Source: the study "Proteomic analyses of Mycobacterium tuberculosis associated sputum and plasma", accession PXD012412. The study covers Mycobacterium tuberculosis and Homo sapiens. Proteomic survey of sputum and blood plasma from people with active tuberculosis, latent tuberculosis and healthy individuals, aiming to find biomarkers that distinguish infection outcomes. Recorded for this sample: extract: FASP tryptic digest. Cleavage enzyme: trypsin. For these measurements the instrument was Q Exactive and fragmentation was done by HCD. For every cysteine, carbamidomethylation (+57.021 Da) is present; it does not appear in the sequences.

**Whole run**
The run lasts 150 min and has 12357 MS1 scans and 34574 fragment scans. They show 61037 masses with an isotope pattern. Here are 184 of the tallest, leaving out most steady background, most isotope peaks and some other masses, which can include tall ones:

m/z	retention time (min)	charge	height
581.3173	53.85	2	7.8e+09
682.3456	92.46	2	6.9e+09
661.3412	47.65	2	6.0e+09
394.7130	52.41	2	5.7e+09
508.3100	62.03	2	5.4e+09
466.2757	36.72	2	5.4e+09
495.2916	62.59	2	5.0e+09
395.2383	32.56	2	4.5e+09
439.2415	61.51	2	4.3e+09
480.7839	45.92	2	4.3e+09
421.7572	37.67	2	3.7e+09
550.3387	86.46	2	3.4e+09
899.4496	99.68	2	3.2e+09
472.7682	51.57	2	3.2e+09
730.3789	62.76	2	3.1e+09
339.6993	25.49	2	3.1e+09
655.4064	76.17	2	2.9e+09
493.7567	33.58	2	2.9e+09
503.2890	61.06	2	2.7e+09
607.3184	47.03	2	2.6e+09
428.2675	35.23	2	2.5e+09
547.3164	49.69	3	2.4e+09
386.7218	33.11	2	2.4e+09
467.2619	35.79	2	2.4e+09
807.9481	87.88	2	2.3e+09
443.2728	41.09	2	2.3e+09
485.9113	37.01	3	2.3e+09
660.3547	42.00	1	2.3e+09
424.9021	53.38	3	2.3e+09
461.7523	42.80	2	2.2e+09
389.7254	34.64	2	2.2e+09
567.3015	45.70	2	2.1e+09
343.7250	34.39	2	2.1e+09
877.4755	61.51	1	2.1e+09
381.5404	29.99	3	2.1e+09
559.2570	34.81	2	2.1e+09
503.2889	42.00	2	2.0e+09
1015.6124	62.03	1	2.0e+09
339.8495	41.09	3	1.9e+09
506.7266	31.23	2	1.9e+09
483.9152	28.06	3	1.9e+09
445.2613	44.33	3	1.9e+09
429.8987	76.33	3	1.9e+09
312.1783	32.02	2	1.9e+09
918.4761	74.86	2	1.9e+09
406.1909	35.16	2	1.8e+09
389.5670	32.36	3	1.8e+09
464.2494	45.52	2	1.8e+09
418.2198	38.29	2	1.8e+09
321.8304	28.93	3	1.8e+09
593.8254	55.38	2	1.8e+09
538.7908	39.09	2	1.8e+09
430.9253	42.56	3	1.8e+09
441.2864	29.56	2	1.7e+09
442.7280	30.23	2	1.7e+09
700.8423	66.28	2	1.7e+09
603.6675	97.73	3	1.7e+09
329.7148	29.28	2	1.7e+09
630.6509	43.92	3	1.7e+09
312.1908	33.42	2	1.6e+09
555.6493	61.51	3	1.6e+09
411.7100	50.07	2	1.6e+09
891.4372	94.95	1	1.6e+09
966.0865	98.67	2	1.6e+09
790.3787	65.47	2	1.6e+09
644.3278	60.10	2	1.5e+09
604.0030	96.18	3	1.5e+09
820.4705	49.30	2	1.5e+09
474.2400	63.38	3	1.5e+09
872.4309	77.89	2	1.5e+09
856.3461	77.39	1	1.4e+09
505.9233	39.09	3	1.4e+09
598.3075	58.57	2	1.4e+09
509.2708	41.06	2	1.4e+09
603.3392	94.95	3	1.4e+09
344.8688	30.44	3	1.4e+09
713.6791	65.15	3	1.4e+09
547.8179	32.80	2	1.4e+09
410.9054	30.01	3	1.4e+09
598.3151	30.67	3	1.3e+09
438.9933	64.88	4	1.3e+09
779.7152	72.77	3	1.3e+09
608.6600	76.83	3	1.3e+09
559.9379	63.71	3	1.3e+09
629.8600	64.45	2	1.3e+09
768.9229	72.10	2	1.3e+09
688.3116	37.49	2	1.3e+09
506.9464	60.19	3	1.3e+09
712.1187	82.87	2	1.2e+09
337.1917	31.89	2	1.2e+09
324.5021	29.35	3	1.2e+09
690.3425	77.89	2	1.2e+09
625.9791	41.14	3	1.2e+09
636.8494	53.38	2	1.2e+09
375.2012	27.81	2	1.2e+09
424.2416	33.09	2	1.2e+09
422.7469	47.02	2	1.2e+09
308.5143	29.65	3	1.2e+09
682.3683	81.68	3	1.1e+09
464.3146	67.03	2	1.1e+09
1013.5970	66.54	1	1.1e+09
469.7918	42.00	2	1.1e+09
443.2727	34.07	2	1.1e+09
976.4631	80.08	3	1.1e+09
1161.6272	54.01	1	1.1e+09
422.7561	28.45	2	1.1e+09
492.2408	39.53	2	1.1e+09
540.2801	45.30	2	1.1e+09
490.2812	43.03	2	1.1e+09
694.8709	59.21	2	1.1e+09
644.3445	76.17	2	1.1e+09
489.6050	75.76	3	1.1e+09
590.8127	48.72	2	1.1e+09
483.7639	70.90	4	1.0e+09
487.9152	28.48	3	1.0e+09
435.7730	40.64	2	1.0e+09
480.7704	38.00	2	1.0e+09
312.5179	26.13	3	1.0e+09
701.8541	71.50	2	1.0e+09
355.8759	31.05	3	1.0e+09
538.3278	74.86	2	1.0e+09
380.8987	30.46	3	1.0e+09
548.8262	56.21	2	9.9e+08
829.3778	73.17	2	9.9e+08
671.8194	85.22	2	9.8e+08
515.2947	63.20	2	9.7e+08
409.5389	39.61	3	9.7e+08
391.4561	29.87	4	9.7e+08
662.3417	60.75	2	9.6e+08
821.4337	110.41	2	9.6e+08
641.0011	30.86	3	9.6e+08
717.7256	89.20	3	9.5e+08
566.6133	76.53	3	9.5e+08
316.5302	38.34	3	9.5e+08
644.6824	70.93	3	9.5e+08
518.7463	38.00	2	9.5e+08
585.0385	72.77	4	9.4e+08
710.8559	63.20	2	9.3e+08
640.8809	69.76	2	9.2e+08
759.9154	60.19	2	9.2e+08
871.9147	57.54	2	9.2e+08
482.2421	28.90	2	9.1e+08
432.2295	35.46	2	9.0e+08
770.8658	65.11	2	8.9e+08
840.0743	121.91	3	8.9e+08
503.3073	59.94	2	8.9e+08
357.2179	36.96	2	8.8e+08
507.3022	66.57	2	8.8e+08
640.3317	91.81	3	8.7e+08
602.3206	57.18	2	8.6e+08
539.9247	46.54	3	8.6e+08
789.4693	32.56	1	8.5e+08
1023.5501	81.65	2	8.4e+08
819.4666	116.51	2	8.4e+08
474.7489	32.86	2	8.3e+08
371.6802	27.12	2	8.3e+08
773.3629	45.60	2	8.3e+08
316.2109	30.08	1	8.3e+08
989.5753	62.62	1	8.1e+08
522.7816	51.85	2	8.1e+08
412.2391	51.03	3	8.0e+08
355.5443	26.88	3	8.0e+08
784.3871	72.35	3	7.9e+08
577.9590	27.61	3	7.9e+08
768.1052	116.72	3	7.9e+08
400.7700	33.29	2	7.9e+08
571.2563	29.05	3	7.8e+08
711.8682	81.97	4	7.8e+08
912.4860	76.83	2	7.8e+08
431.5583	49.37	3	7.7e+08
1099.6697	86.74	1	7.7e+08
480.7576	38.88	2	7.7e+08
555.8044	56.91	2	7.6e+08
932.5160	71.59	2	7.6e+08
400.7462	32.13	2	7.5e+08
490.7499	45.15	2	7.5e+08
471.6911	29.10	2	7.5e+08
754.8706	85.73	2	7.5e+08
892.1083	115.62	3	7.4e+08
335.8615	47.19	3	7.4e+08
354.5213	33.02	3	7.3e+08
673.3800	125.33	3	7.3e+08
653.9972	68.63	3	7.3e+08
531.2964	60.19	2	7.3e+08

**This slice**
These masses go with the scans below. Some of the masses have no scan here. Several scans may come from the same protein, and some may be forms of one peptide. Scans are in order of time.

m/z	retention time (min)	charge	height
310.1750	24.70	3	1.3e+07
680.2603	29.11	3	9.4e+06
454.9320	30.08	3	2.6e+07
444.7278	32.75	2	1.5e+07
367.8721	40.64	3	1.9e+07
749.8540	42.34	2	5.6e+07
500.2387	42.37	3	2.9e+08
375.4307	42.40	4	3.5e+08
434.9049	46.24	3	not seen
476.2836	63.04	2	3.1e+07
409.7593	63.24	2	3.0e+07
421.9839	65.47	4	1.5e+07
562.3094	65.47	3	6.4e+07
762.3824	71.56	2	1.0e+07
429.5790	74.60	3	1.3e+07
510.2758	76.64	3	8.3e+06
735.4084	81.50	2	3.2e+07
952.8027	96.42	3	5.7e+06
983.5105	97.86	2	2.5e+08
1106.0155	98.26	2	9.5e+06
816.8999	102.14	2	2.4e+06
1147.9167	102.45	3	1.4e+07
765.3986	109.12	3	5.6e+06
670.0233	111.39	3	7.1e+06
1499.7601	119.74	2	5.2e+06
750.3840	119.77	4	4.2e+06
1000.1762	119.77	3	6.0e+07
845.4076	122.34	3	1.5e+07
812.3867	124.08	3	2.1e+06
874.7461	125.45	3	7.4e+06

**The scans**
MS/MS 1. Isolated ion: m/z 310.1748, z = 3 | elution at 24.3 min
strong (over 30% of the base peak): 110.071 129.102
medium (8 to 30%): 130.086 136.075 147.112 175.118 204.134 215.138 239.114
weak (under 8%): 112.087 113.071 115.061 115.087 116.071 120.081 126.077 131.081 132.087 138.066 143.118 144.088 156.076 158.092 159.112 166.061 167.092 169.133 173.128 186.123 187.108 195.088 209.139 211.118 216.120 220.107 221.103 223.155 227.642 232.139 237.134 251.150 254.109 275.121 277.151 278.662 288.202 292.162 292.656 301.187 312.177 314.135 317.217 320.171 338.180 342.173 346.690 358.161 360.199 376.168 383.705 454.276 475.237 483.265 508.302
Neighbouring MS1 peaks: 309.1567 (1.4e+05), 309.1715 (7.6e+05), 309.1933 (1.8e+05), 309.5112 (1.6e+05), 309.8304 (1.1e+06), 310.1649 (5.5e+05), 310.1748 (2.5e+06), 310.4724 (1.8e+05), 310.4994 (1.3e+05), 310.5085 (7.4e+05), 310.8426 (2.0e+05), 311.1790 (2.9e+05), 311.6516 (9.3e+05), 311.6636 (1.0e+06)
Possible peptides:
  VHTHHLGK (high, 99%)
Protein: Peptidyl-glycine alpha-amidating monooxygenase (PAM, P19021)
Fragment assignments: 147.112 = y1 | 204.134 = y2 | 317.217 = y3 | 159.112 = y3++ | 454.276 = y4 | 227.642 = y4++ | 277.151 = y7+++ | 237.134 = b2 | 338.180 = b3 | 475.237 = b4 | 129.102 = y1-H2O | 130.086 = y1-NH3 | 186.123 = y2-H2O | 187.108 = y2-NH3 | 320.171 = b3-H2O | 209.139 = a2 | 211.118 = int. HT-CO | 221.103 = int. HT-H2O | 223.155 = int. HL-CO | 239.114 = int. HT | 251.150 = int. HL | 110.071 = immonium H

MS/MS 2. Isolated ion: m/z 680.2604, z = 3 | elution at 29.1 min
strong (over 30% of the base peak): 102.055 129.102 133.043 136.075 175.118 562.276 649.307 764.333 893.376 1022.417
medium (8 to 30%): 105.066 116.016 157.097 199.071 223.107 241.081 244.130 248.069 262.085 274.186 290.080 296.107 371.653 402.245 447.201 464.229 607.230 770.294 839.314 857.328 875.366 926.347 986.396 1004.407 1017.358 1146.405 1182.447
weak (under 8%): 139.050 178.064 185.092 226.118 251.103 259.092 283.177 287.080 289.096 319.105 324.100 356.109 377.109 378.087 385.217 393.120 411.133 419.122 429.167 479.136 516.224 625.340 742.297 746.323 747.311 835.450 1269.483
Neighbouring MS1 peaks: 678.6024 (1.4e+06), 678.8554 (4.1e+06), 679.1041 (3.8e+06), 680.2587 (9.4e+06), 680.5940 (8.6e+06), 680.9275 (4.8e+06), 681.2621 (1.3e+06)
Possible peptides:
  KTGCCYSCEEDSCQVR (high, 99%)
Protein: Mucin-5B (MUC5B, Q9HC84)
Fragment assignments: 175.118 = y1 | 274.186 = y2 | 402.245 = y3 | 562.276 = y4 | 649.307 = y5 | 764.333 = y6 | 893.376 = y7 | 1022.417 = y8 | 1182.447 = y9 | 1269.483 = y10 | 447.201 = b4 | 607.230 = b5 | 770.294 = b6 | 857.328 = b7 | 429.167 = b7++ | 1017.358 = b8 | 1146.405 = b9 | 385.217 = y3-NH3 | 746.323 = y6-H2O | 747.311 = y6-NH3 | 875.366 = y7-H2O | 1004.407 = y8-H2O | 839.314 = b7-H2O | 742.297 = a6 | 223.107 = int. YS-CO | 241.081 = int. EE-H2O | 248.069 = int. SC | 251.103 = int. YS | 259.092 = int. EE | 262.085 = int. CE-CO | 289.096 = int. CQ | 290.080 = int. CE | 296.107 = int. CY-CO | 319.105 = int. TGC | 324.100 = int. CY | 377.109 = int. SCE | 378.087 = int. GCC | 393.120 = int. CYS-H2O | 411.133 = int. CYS | 419.122 = int. CEE | 479.136 = int. TGCC | 102.055 = immonium E | 133.043 = immonium C(cam) | 136.075 = immonium Y

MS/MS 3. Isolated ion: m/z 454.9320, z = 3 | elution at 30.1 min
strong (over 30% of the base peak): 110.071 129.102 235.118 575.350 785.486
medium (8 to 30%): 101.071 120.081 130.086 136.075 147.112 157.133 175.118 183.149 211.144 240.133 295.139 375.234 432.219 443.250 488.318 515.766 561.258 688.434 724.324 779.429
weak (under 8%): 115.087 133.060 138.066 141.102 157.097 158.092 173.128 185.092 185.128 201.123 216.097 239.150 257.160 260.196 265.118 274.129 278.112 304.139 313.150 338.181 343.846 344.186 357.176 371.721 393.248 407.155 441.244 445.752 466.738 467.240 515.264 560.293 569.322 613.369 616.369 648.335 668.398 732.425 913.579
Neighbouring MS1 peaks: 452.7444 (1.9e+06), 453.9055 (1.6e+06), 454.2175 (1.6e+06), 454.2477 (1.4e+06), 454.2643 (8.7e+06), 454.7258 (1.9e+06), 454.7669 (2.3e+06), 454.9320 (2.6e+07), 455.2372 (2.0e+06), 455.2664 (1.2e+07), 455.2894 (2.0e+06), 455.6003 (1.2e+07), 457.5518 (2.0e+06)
Possible peptides:
  HPSQKPLSITVR (high, 99%)
Protein: Complement C3 (C3, P01024)
Fragment assignments: 175.118 = y1 | 375.234 = y3 | 488.318 = y4 | 575.350 = y5 | 688.434 = y6 | 785.486 = y7 | 393.248 = y7++ | 913.579 = y8 | 613.369 = y11++ | 235.118 = b2 | 338.181 = b6++ | 158.092 = y1-NH3 | 257.160 = y2-NH3 | 304.139 = b3-H2O | 560.293 = b5-H2O | 157.097 = int. PS-CO | 173.128 = int. LS-CO | 183.149 = int. PL-CO | 185.092 = int. PS | 201.123 = int. LS | 211.144 = int. PL | 216.097 = int. SQ | 295.139 = int. PSQ-H2O | 313.150 = int. PSQ | 441.244 = int. PSQK | 101.071 = immonium Q | 110.071 = immonium H

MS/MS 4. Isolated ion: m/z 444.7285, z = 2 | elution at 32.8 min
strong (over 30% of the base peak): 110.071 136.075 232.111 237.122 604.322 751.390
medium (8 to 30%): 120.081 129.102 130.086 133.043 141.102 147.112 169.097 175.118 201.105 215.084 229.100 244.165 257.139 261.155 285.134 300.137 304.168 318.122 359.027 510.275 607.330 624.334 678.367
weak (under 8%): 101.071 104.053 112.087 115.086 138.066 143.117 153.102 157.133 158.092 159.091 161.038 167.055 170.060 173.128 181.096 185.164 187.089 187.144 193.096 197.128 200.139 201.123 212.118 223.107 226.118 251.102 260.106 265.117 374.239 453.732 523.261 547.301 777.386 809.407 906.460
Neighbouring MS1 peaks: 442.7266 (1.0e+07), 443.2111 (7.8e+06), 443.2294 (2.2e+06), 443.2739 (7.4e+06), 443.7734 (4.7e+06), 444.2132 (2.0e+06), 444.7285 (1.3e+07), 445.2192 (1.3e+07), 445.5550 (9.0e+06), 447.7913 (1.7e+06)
Possible peptides:
  HFGLVCR (fairly high, 95%)
Protein: Mucin-5B (MUC5B, Q9HC84)
Fragment assignments: 175.118 = y1 | 547.301 = y4 | 604.322 = y5 | 751.390 = y6 | 285.134 = b2 | 158.092 = y1-NH3 | 318.122 = y2-NH3 | 257.139 = a2 | 110.071 = immonium H | 112.087 = immonium R-NH3 | 120.081 = immonium F | 133.043 = immonium C(cam)

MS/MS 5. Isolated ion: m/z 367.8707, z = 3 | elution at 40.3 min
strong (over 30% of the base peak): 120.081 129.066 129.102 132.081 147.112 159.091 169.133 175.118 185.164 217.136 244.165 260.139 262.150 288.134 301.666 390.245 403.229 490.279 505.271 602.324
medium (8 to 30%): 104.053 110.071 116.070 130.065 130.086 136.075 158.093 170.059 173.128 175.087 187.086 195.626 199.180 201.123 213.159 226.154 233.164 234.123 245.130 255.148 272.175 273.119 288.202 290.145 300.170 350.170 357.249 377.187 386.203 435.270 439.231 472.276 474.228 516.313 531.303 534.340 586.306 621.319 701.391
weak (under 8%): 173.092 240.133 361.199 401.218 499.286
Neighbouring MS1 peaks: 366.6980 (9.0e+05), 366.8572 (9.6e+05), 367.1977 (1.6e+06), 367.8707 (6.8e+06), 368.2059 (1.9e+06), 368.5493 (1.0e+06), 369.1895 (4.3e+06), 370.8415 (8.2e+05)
Possible peptides:
  TWLVPDSRK (high, 99%)
Protein: Mucin-5B (MUC5B, Q9HC84)
Fragment assignments: 147.112 = y1 | 390.245 = y3 | 195.626 = y3++ | 505.271 = y4 | 602.324 = y5 | 301.666 = y5++ | 701.391 = y6 | 288.134 = b2 | 401.218 = b3 | 129.102 = y1-H2O | 130.086 = y1-NH3 | 260.139 = a2 | 159.091 = immonium W

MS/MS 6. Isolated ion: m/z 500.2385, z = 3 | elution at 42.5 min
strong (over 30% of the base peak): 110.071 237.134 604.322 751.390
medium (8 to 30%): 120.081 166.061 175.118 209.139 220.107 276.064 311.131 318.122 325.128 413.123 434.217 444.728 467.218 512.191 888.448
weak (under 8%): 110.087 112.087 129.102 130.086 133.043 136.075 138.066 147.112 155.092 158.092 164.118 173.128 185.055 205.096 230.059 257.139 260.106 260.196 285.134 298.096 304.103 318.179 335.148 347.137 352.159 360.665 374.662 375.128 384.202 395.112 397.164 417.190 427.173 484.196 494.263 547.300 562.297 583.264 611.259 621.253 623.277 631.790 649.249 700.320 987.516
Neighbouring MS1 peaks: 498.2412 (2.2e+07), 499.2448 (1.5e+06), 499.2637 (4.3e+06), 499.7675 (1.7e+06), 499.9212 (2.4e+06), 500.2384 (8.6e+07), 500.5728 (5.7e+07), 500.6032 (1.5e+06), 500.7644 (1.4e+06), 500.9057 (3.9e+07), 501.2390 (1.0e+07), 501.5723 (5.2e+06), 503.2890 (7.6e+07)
Relative to scan 4, this peptide measures about 610.25 Da heavier. The peaks in common include that scan's y1, y4, y5 and y6.
Possible peptides:
  VHCDVHFGLVCR (high, 99%)
Protein: Mucin-5B (MUC5B, Q9HC84)
Fragment assignments: 175.118 = y1 | 335.148 = y2 | 434.217 = y3 | 547.300 = y4 | 604.322 = y5 | 751.390 = y6 | 888.448 = y7 | 444.728 = y7++ | 987.516 = y8 | 494.263 = y8++ | 631.790 = y10++ | 700.320 = y11++ | 467.218 = y11+++ | 237.134 = b2 | 397.164 = b3 | 512.191 = b4 | 611.259 = b5 | 374.662 = b6++ | 158.092 = y1-NH3 | 318.122 = y2-NH3 | 417.190 = y3-NH3 | 623.277 = y10-NH3++ | 209.139 = a2 | 484.196 = a4 | 583.264 = a5 | 205.096 = int. FG | 257.139 = int. HF-CO | 260.106 = int. VC | 276.064 = int. CD | 285.134 = int. HF | 298.096 = int. HC | 318.179 = int. FGL | 352.159 = int. DVH | 384.202 = int. VHF | 413.123 = int. HCD | 110.071 = immonium H | 112.087 = immonium R-NH3 | 120.081 = immonium F | 133.043 = immonium C(cam)

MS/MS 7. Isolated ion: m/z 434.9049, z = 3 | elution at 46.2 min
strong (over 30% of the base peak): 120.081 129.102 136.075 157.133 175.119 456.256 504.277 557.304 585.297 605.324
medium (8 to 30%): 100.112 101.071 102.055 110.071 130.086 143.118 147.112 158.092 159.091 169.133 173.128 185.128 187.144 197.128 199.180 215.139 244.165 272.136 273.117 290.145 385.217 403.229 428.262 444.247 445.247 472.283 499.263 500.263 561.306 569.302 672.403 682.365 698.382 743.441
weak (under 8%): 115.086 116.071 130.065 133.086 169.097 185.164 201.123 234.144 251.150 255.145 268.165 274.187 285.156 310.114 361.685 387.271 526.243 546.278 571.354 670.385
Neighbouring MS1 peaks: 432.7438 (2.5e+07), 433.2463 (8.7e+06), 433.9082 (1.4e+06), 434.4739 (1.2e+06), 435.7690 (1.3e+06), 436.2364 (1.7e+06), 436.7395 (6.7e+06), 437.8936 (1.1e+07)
Possible peptides:
  RDLAEITTLDR (high, 99%)
Protein: Endoplasmic reticulum resident protein 44 (ERP44, Q9BS26)
Fragment assignments: 175.119 = y1 | 290.145 = y2 | 403.229 = y3 | 504.277 = y4 | 605.324 = y5 | 272.136 = b2 | 385.217 = b3 | 456.256 = b4 | 585.297 = b5 | 698.382 = b6 | 158.092 = y1-NH3 | 273.117 = y2-NH3 | 428.262 = a4 | 557.304 = a5 | 670.385 = a6 | 102.055 = immonium E

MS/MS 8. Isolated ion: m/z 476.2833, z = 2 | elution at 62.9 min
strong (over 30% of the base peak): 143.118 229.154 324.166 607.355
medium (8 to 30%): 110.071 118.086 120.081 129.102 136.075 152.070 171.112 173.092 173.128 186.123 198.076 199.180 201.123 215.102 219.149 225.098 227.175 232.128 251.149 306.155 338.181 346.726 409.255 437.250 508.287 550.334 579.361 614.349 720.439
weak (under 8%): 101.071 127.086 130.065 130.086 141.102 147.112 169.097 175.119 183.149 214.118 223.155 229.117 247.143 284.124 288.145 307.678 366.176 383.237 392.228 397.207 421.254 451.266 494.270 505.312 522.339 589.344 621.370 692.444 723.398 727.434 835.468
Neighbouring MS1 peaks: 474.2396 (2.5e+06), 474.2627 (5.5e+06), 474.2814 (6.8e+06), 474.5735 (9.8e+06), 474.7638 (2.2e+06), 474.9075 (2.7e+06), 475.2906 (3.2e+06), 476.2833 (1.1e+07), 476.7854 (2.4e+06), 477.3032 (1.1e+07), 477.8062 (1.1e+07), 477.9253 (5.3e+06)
Possible peptides:
  VSHLLGINV (high, 99%)
Protein: Myosin-9 (MYH9, P35579)
Fragment assignments: 118.086 = y1 | 232.128 = y2 | 383.237 = y7++ | 324.166 = b3 | 437.250 = b4 | 550.334 = b5 | 607.355 = b6 | 720.439 = b7 | 214.118 = y2-H2O | 215.102 = y2-NH3 | 835.468 = y8-NH3 | 169.097 = b2-H2O | 306.155 = b3-H2O | 589.344 = b6-H2O | 409.255 = a4 | 522.339 = a5 | 579.361 = a6 | 692.444 = a7 | 338.181 = int. SHL | 421.254 = int. HLLG | 451.266 = int. SHLL | 110.071 = immonium H

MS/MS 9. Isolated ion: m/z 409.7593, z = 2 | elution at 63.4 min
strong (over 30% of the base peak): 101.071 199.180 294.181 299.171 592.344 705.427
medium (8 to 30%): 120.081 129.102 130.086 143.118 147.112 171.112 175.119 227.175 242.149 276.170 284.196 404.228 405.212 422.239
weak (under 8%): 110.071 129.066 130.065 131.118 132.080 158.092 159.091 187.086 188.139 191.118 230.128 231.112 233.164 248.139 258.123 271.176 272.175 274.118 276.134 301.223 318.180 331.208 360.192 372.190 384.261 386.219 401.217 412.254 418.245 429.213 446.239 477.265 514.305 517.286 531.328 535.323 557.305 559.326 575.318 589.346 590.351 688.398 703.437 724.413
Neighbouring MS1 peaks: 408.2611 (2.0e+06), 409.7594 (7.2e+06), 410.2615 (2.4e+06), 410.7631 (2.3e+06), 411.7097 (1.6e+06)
Possible peptides:
  ILGLQFK (high, 99%)
Protein: Neutrophil cytosol factor 2 (NCF2, P19878)
Fragment assignments: 147.112 = y1 | 294.181 = y2 | 422.239 = y3 | 535.323 = y4 | 592.344 = y5 | 705.427 = y6 | 227.175 = b2 | 284.196 = b3 | 129.102 = y1-H2O | 130.086 = y1-NH3 | 276.170 = y2-H2O | 404.228 = y3-H2O | 405.212 = y3-NH3 | 575.318 = y5-NH3 | 688.398 = y6-NH3 | 199.180 = a2 | 143.118 = int. LG-CO | 171.112 = int. LG | 242.149 = int. LQ | 248.139 = int. QF-CO | 276.134 = int. QF | 299.171 = int. GLQ | 412.254 = int. LGLQ | 446.239 = int. GLQF | 101.071 = immonium Q | 120.081 = immonium F

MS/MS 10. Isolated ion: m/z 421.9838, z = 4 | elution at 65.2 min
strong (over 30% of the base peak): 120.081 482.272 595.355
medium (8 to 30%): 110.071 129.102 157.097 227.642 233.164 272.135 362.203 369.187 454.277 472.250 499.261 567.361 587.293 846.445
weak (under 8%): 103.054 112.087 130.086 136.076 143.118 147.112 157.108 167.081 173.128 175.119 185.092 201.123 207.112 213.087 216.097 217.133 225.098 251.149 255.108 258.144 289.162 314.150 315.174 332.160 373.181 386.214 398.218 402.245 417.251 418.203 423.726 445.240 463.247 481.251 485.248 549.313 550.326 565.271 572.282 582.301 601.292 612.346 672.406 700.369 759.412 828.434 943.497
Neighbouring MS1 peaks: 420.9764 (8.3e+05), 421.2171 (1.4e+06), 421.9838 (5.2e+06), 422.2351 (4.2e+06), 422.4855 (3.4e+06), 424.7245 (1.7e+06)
Possible peptides:
  RDPILFPSFIHSQK (high, 99%)
Protein: Catalase (CAT, P04040)
Fragment assignments: 147.112 = y1 | 362.203 = y3 | 499.261 = y4 | 612.346 = y5 | 759.412 = y6 | 846.445 = y7 | 423.726 = y7++ | 943.497 = y8 | 472.250 = y8++ | 315.174 = y8+++ | 272.135 = b2 | 369.187 = b3 | 482.272 = b4 | 595.355 = b5 | 129.102 = y1-H2O | 130.086 = y1-NH3 | 258.144 = y2-NH3 | 481.251 = y4-H2O | 828.434 = y7-H2O | 463.247 = y8-H2O++ | 255.108 = b2-NH3 | 454.277 = a4 | 567.361 = a5 | 157.097 = int. PS-CO | 167.081 = int. PS-H2O | 185.092 = int. PS | 213.087 = int. DP | 216.097 = int. SQ | 225.098 = int. HS | 251.149 = int. IH | 314.150 = int. FPS-H2O | 332.160 = int. FPS | 398.218 = int. FIH | 445.240 = int. LFPS | 485.248 = int. SFIH | 582.301 = int. PSFIH | 110.071 = immonium H | 112.087 = immonium R-NH3 | 120.081 = immonium F

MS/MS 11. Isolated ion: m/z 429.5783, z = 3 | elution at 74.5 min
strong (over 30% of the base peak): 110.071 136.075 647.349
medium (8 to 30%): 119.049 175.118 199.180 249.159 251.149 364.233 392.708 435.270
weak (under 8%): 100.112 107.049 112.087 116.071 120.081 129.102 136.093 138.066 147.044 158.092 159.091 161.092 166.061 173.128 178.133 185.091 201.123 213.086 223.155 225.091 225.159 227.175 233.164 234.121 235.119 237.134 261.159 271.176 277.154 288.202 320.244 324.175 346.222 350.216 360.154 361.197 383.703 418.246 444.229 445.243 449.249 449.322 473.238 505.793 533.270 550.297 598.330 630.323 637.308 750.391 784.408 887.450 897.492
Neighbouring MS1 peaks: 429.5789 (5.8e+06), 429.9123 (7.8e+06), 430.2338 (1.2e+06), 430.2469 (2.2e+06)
Possible peptides:
  YLLLHPDFLR (high, 99%)
Protein: Alpha-N-acetylgalactosaminide alpha-2,6-sialyltransferase 1 (ST6GALNAC1, Q9NSC7)
Fragment assignments: 175.118 = y1 | 288.202 = y2 | 435.270 = y3 | 550.297 = y4 | 647.349 = y5 | 324.175 = y5++ | 784.408 = y6 | 392.708 = y6++ | 897.492 = y7 | 449.249 = y7++ | 505.793 = y8++ | 277.154 = b2 | 158.092 = y1-NH3 | 271.176 = y2-NH3 | 136.093 = y2-NH3++ | 418.246 = y3-NH3 | 533.270 = y4-NH3 | 630.323 = y5-NH3 | 383.703 = y6-H2O++ | 249.159 = a2 | 185.091 = int. PD-CO | 199.180 = int. LL-CO | 213.086 = int. PD | 223.155 = int. LH-CO | 227.175 = int. LL | 233.164 = int. FL-CO | 235.119 = int. HP | 251.149 = int. LH | 261.159 = int. FL | 360.154 = int. PDF | 364.233 = int. LLH | 473.238 = int. PDFL | 110.071 = immonium H | 112.087 = immonium R-NH3 | 120.081 = immonium F | 136.075 = immonium Y

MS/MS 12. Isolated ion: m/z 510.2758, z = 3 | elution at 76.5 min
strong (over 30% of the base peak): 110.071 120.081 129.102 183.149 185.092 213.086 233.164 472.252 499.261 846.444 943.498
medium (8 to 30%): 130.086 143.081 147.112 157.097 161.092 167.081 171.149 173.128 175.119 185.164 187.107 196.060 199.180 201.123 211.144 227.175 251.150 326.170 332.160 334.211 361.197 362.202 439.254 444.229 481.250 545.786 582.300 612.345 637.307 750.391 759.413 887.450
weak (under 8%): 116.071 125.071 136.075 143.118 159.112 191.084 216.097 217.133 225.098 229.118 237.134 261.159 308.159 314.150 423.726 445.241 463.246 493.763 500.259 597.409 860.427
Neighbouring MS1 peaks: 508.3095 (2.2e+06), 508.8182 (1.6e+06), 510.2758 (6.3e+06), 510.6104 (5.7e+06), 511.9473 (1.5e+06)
Compared with scan 10, this peptide measures about 156.10 Da lighter. The peaks in common include scan 10's y3, y4, y5, y6, y7, y7++, y8 and y8++. Moved by the same mass: scan 10's b3 to 213.086 (b2 here), b4 to 326.170 (b3 here), b5 to 439.254 (b4 here).
Possible peptides:
  DPILFPSFIHSQK (high, 99%)
Protein: Catalase (CAT, P04040)
Fragment assignments: 147.112 = y1 | 362.202 = y3 | 499.261 = y4 | 612.345 = y5 | 759.413 = y6 | 846.444 = y7 | 423.726 = y7++ | 943.498 = y8 | 472.252 = y8++ | 545.786 = y9++ | 213.086 = b2 | 326.170 = b3 | 439.254 = b4 | 129.102 = y1-H2O | 130.086 = y1-NH3 | 481.250 = y4-H2O | 463.246 = y8-H2O++ | 308.159 = b3-H2O | 185.092 = a2 | 183.149 = int. PI-CO | 199.180 = int. IL-CO | 211.144 = int. PI | 216.097 = int. SQ | 225.098 = int. HS | 227.175 = int. IL | 233.164 = int. LF-CO | 251.150 = int. IH | 261.159 = int. LF | 314.150 = int. FPS-H2O | 332.160 = int. FPS | 445.241 = int. LFPS | 582.300 = int. PSFIH | 110.071 = immonium H | 120.081 = immonium F

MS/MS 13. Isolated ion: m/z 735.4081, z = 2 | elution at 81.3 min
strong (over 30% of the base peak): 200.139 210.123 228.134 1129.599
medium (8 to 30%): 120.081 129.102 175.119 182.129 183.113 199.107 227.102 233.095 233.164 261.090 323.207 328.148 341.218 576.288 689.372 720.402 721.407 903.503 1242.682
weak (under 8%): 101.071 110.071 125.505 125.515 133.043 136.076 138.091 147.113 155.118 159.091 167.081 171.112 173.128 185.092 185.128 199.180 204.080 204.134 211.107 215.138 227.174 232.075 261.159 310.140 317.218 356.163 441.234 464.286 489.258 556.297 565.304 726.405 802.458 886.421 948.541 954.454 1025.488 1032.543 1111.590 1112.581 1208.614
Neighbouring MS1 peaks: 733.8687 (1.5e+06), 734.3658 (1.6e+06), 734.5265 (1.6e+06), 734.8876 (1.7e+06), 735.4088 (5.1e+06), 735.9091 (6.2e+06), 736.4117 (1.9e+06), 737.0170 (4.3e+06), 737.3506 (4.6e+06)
Possible peptides:
  QVIPETLLSWQR (high, 99%)
Protein: Phospholipase B-like 1 (PLBD1, Q6P4A8)
Fragment assignments: 175.119 = y1 | 489.258 = y3 | 576.288 = y4 | 689.372 = y5 | 802.458 = y6 | 903.503 = y7 | 1032.543 = y8 | 1129.599 = y9 | 565.304 = y9++ | 1242.682 = y10 | 228.134 = b2 | 341.218 = b3 | 1111.590 = y9-H2O | 1112.581 = y9-NH3 | 556.297 = y9-H2O++ | 210.123 = b2-H2O | 211.107 = b2-NH3 | 323.207 = b3-H2O | 101.071 = a1 | 200.139 = a2 | 726.405 = parent-H2O++ | 199.107 = int. PE-CO | 199.180 = int. LL-CO | 215.138 = int. TL | 227.102 = int. PE | 227.174 = int. LL | 310.140 = int. PET-H2O | 328.148 = int. PET | 441.234 = int. IPET | 159.091 = immonium W

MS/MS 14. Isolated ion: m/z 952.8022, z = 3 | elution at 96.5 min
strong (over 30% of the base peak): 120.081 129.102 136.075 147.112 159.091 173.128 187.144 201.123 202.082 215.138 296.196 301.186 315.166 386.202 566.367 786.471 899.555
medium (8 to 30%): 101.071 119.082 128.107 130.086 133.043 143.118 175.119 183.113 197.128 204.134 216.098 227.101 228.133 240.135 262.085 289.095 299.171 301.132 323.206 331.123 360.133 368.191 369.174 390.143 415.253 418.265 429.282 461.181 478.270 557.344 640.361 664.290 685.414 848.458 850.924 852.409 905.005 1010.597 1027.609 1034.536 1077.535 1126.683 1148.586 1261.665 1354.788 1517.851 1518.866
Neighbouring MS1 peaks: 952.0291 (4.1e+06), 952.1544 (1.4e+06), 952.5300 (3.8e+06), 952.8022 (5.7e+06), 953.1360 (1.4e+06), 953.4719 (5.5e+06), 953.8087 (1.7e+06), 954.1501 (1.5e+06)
Possible peptides: unknown

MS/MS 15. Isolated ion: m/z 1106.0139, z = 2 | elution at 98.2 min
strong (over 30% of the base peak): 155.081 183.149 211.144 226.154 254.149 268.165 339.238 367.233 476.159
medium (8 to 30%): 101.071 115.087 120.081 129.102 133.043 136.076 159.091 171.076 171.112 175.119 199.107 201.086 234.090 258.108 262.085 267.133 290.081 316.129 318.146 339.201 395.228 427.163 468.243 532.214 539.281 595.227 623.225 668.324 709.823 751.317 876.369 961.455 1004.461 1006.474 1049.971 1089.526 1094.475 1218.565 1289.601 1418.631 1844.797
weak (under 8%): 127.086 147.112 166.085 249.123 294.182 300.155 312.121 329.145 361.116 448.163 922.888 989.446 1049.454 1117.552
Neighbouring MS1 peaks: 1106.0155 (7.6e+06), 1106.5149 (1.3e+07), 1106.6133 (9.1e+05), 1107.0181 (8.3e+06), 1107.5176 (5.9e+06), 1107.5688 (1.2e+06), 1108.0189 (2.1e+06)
Possible peptides:
  IPGVPW[+31.9898]CFKPLQEAECTF (fairly high, 85%)
Protein: Trefoil factor 3 (TFF3, Q07654)
Fragment assignments: 166.085 = y1 | 267.133 = y2 | 427.163 = y3 | 1094.475 = y9 | 1844.797 = y14 | 922.888 = y14++ | 211.144 = b2 | 268.165 = b3 | 367.233 = b4 | 989.446 = b8 | 1117.552 = b9 | 249.123 = y2-H2O | 183.149 = a2 | 339.238 = a4 | 961.455 = a8 | 254.149 = int. PGV | 329.145 = int. QEA | 339.201 = int. PLQ | 361.116 = int. AEC | 468.243 = int. PLQE | 476.159 = int. PW[+31.9898]C | 539.281 = int. PLQEA | 623.225 = int. PW[+31.9898]CF | 668.324 = int. PLQEAE | 751.317 = int. PW[+31.9898]CFK | 101.071 = immonium Q | 120.081 = immonium F | 133.043 = immonium C(cam) | 159.091 = immonium W

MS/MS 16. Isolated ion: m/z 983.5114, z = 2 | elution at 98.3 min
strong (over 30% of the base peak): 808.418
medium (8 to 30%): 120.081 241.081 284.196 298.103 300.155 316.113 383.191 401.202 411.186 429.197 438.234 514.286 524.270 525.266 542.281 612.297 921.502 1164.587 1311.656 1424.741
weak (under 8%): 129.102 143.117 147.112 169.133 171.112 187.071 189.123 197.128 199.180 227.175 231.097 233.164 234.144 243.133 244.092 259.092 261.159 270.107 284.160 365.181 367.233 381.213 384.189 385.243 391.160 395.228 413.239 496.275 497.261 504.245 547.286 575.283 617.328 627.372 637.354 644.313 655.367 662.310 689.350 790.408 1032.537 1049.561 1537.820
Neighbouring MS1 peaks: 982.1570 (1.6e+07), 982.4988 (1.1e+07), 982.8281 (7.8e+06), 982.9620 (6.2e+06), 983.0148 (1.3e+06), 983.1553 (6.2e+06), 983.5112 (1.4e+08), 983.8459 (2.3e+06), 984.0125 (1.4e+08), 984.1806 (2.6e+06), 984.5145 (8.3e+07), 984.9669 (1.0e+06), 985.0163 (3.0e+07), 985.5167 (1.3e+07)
Possible peptides:
  EEGLILFDQIPVSSGFSK (high, 99%)
Protein: Mucin-5B (MUC5B, Q9HC84)
Fragment assignments: 147.112 = y1 | 234.144 = y2 | 381.213 = y3 | 438.234 = y4 | 525.266 = y5 | 612.297 = y6 | 808.418 = y8 | 921.502 = y9 | 1049.561 = y10 | 1164.587 = y11 | 1311.656 = y12 | 1424.741 = y13 | 1537.820 = y14 | 259.092 = b2 | 316.113 = b3 | 429.197 = b4 | 542.281 = b5 | 655.367 = b6 | 129.102 = y1-H2O | 790.408 = y8-H2O | 1032.537 = y10-NH3 | 241.081 = b2-H2O | 298.103 = b3-H2O | 411.186 = b4-H2O | 524.270 = b5-H2O | 637.354 = b6-H2O | 231.097 = a2 | 401.202 = a4 | 514.286 = a5 | 627.372 = a6 | 143.117 = int. GL-CO | 169.133 = int. PV-CO | 171.112 = int. GL | 187.071 = int. EG | 197.128 = int. PV | 199.180 = int. LI-CO | 227.175 = int. LI | 233.164 = int. LF-CO | 244.092 = int. DQ | 261.159 = int. LF | 284.160 = int. PVS | 284.196 = int. GLI | 300.155 = int. EGL | 391.160 = int. FDQ | 413.239 = int. EGLI | 504.245 = int. LFDQ | 575.283 = int. PVSSGF | 120.081 = immonium F

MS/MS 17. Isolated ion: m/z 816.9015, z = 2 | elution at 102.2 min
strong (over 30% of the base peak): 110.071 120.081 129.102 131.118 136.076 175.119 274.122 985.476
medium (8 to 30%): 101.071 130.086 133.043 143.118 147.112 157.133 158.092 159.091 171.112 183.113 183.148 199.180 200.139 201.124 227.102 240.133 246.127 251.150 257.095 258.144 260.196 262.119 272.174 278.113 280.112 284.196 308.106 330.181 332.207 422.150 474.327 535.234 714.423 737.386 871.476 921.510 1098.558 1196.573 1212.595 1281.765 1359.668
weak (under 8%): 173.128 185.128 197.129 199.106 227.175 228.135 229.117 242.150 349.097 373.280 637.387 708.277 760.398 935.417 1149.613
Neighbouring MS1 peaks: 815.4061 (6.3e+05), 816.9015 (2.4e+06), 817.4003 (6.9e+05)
Possible peptides:
  ICFNIGCMYTILK (high, 99%)
Protein: Neutrophil cytosol factor 2 (NCF2, P19878)
Fragment assignments: 147.112 = y1 | 260.196 = y2 | 373.280 = y3 | 474.327 = y4 | 637.387 = y5 | 985.476 = y8 | 1098.558 = y9 | 1212.595 = y10 | 1359.668 = y11 | 274.122 = b2 | 535.234 = b4 | 129.102 = y1-H2O | 130.086 = y1-NH3 | 246.127 = a2 | 349.097 = int. GCM | 422.150 = int. CFN | 120.081 = immonium F | 133.043 = immonium C(cam) | 136.076 = immonium Y

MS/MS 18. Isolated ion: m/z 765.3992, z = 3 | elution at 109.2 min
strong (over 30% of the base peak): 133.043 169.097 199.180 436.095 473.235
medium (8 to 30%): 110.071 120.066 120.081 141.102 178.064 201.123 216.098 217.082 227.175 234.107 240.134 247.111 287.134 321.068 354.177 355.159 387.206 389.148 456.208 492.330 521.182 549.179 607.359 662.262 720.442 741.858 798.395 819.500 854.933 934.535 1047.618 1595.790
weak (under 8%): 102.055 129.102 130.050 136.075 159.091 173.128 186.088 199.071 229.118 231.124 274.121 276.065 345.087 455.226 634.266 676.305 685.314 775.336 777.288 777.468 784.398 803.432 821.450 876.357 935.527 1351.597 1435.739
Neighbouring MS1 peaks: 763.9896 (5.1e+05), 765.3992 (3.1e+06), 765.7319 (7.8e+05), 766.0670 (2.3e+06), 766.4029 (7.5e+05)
Possible peptides:
  LICCDILDVLDKHLIPAANT (fairly high, 90%)
Protein: 14-3-3 protein epsilon (YWHAE, P62258)
Fragment assignments: 120.066 = y1 | 234.107 = y2 | 473.235 = y5 | 227.175 = b2 | 387.206 = b3 | 662.262 = b5 | 775.336 = b6 | 1595.790 = b13 | 798.395 = b13++ | 854.933 = b14++ | 102.055 = y1-H2O | 216.098 = y2-H2O | 217.082 = y2-NH3 | 287.134 = y3-H2O | 455.226 = y5-H2O | 456.208 = y5-NH3 | 199.180 = a2 | 634.266 = a5 | 141.102 = int. PA-CO | 169.097 = int. PA | 186.088 = int. AN | 201.123 = int. DI-CO | 229.118 = int. DI | 240.134 = int. PAA | 274.121 = int. IC | 276.065 = int. CD | 321.068 = int. CC | 354.177 = int. PAAN | 389.148 = int. CDI | 436.095 = int. CCD | 492.330 = int. KHLI | 549.179 = int. ICCD | 110.071 = immonium H | 133.043 = immonium C(cam)

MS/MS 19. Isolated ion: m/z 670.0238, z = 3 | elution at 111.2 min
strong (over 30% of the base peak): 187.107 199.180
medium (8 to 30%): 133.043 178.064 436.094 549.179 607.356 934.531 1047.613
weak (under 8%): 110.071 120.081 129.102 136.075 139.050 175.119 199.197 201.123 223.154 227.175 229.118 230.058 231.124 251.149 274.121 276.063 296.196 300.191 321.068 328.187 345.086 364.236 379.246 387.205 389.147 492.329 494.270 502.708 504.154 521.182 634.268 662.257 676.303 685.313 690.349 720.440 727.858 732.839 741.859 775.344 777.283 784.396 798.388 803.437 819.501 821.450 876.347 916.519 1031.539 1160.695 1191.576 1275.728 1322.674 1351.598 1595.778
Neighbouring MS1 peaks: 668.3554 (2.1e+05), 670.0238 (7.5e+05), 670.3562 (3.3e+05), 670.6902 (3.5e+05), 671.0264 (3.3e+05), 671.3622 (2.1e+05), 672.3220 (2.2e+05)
Relative to scan 18, this peptide measures about 286.13 Da lighter. Recurring here: that scan's b2, b3, b5, b6, b13 and b13++. Moved by the same mass: that scan's y5 to 187.107 (y2 here).
Possible peptides:
  LICCDILDVLDKHLIPA (medium, 70%)
Protein: 14-3-3 protein epsilon (YWHAE, P62258), if the peptide is right
Fragment assignments: 187.107 = y2 | 300.191 = y3 | 227.175 = b2 | 387.205 = b3 | 662.257 = b5 | 775.344 = b6 | 1595.778 = b13 | 798.388 = b13++ | 199.180 = a2 | 634.268 = a5 | 201.123 = int. DI-CO | 223.154 = int. HL-CO | 229.118 = int. DI | 251.149 = int. HL | 274.121 = int. IC | 276.063 = int. CD | 321.068 = int. CC | 328.187 = int. LDV | 364.236 = int. HLI | 379.246 = int. KHL | 389.147 = int. CDI | 436.094 = int. CCD | 492.329 = int. KHLI | 494.270 = int. LDKH | 549.179 = int. ICCD | 110.071 = immonium H | 133.043 = immonium C(cam)

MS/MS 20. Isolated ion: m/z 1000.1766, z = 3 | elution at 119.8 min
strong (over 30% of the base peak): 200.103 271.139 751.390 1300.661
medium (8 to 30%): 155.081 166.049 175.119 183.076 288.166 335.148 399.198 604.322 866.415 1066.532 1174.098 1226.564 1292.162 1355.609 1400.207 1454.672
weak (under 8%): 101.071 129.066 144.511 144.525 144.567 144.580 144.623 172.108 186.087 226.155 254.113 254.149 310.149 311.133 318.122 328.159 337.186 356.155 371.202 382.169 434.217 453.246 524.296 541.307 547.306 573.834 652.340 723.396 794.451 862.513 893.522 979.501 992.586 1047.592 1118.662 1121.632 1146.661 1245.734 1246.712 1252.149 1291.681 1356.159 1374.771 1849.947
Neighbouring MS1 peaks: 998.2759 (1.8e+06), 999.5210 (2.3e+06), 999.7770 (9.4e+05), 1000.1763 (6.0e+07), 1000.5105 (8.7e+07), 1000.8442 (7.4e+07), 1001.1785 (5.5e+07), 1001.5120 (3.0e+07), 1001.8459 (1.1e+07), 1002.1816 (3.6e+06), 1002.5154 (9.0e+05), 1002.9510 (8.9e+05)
Possible peptides:
  AQAQPGVPLRELGQVVECSLDFGLVCR (high, 99%)
Protein: Mucin-5B (MUC5B, Q9HC84)
Fragment assignments: 175.119 = y1 | 335.148 = y2 | 434.217 = y3 | 547.306 = y4 | 604.322 = y5 | 751.390 = y6 | 866.415 = y7 | 979.501 = y8 | 1066.532 = y9 | 1226.564 = y10 | 1355.609 = y11 | 1454.672 = y12 | 1174.098 = y20++ | 1252.149 = y22++ | 1300.661 = y23++ | 1400.207 = y25++ | 200.103 = b2 | 271.139 = b3 | 399.198 = b4 | 652.340 = b7 | 723.396 = b14++ | 318.122 = y2-NH3 | 1292.162 = y23-NH3++ | 183.076 = b2-NH3 | 254.113 = b3-NH3 | 382.169 = b4-NH3 | 172.108 = a2 | 371.202 = a4 | 155.081 = int. PG | 186.087 = int. GQ | 254.149 = int. PGV | 328.159 = int. QAQ | 101.071 = immonium Q

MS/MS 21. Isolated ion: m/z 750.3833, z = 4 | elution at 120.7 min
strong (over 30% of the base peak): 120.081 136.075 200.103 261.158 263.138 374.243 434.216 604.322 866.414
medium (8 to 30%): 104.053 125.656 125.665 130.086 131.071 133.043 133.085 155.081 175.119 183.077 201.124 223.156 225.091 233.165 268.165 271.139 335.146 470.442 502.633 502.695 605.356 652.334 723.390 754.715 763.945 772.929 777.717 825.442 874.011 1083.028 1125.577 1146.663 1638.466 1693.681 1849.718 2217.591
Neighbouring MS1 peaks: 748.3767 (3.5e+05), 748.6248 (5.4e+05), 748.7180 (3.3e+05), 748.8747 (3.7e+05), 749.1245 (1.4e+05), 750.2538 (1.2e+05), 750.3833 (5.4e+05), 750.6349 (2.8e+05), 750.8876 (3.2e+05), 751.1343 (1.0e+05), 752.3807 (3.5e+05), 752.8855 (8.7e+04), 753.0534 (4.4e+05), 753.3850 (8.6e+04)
Same neutral mass as scan 20, at another charge. Recurring here: scan 20's b3, b7, b14++, y1, y2, y3, y5 and y7.
Possible peptides:
  AQAQPGVPLRELGQVVECSLDFGLVCR (fairly high, 90%)
Protein: Mucin-5B (MUC5B, Q9HC84)
Fragment assignments: 175.119 = y1 | 335.146 = y2 | 434.216 = y3 | 604.322 = y5 | 866.414 = y7 | 1125.577 = y19++ | 200.103 = b2 | 271.139 = b3 | 652.334 = b7 | 723.390 = b14++ | 772.929 = b15++ | 183.077 = b2-NH3 | 155.081 = int. PG | 201.124 = int. SL | 120.081 = immonium F | 133.043 = immonium C(cam)

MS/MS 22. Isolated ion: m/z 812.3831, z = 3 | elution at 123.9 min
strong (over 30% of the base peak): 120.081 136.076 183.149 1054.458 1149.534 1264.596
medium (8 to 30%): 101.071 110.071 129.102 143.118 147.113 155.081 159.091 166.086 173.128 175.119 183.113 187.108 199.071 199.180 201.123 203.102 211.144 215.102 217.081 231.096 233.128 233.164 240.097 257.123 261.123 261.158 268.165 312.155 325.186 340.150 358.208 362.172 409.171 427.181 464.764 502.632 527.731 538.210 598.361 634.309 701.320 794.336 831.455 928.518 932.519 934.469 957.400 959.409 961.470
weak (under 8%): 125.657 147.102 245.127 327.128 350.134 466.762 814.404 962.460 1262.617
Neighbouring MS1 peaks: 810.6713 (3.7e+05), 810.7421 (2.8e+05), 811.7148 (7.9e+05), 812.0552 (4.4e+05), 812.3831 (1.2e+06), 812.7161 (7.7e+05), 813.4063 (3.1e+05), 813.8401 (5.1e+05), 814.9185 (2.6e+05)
Possible peptides: no confident match

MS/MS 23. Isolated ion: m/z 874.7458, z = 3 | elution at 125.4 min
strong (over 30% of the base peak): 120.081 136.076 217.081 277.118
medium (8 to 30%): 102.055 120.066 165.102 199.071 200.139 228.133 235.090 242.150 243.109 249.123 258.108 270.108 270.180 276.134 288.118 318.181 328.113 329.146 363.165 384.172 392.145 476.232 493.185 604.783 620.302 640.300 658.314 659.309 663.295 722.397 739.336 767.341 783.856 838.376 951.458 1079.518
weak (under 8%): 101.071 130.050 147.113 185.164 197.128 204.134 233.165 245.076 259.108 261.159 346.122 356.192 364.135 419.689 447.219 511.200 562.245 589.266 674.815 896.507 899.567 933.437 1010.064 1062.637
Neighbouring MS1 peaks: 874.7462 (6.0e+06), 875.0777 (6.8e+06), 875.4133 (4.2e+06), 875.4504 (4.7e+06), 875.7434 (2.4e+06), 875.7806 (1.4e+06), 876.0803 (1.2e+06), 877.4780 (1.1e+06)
Possible peptides: unknown

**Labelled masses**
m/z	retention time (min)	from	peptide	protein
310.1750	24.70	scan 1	VHTHHLGK	PAM
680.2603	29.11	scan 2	KTGCCYSCEEDSCQVR	MUC5B
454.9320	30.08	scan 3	HPSQKPLSITVR	C3
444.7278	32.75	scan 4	HFGLVCR	MUC5B
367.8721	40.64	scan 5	TWLVPDSRK	MUC5B
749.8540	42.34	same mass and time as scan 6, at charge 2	VHCDVHFGLVCR	MUC5B
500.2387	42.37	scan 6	VHCDVHFGLVCR	MUC5B
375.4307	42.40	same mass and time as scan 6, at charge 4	VHCDVHFGLVCR	MUC5B
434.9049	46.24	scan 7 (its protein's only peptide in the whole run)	RDLAEITTLDR	ERP44 (rests on one peptide)
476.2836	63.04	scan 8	VSHLLGINV	MYH9
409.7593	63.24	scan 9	ILGLQFK	NCF2
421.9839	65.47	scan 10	RDPILFPSFIHSQK	CAT
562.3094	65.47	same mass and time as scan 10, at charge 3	RDPILFPSFIHSQK	CAT
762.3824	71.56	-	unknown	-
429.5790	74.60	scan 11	YLLLHPDFLR	ST6GALNAC1
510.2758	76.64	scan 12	DPILFPSFIHSQK	CAT
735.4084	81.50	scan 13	QVIPETLLSWQR	PLBD1
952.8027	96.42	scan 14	unknown	-
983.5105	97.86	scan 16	EEGLILFDQIPVSSGFSK	MUC5B
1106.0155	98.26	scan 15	IPGVPW[+31.9898]CFKPLQEAECTF	TFF3
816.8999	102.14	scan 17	ICFNIGCMYTILK	NCF2
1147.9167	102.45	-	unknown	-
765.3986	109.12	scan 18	LICCDILDVLDKHLIPAANT	YWHAE
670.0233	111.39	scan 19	LICCDILDVLDKHLIPA (uncertain)	YWHAE, if the peptide is right
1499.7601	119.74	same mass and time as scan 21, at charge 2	AQAQPGVPLRELGQVVECSLDFGLVCR	MUC5B
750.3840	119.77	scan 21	AQAQPGVPLRELGQVVECSLDFGLVCR	MUC5B
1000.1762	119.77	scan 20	AQAQPGVPLRELGQVVECSLDFGLVCR	MUC5B
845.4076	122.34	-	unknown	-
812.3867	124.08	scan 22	unknown	-
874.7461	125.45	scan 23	unknown	-

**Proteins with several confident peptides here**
- Scans 2, 4, 5, 6, 16, 20 and 21: 6 peptides of Mucin-5B (MUC5B, Q9HC84). These scans cover residues 1566-1577, 2362-2388, 5156-5173, 5249-5257 and 5646-5661 of its 5762 residues.
- Scans 9 and 17: 2 peptides of Neutrophil cytosol factor 2 (NCF2, P19878). These scans cover residues 39-51 and 111-117 of its 526 residues.
- Scans 10 and 12: 2 peptides of Catalase (CAT, P04040). These scans cover residues 156-169 of its 527 residues.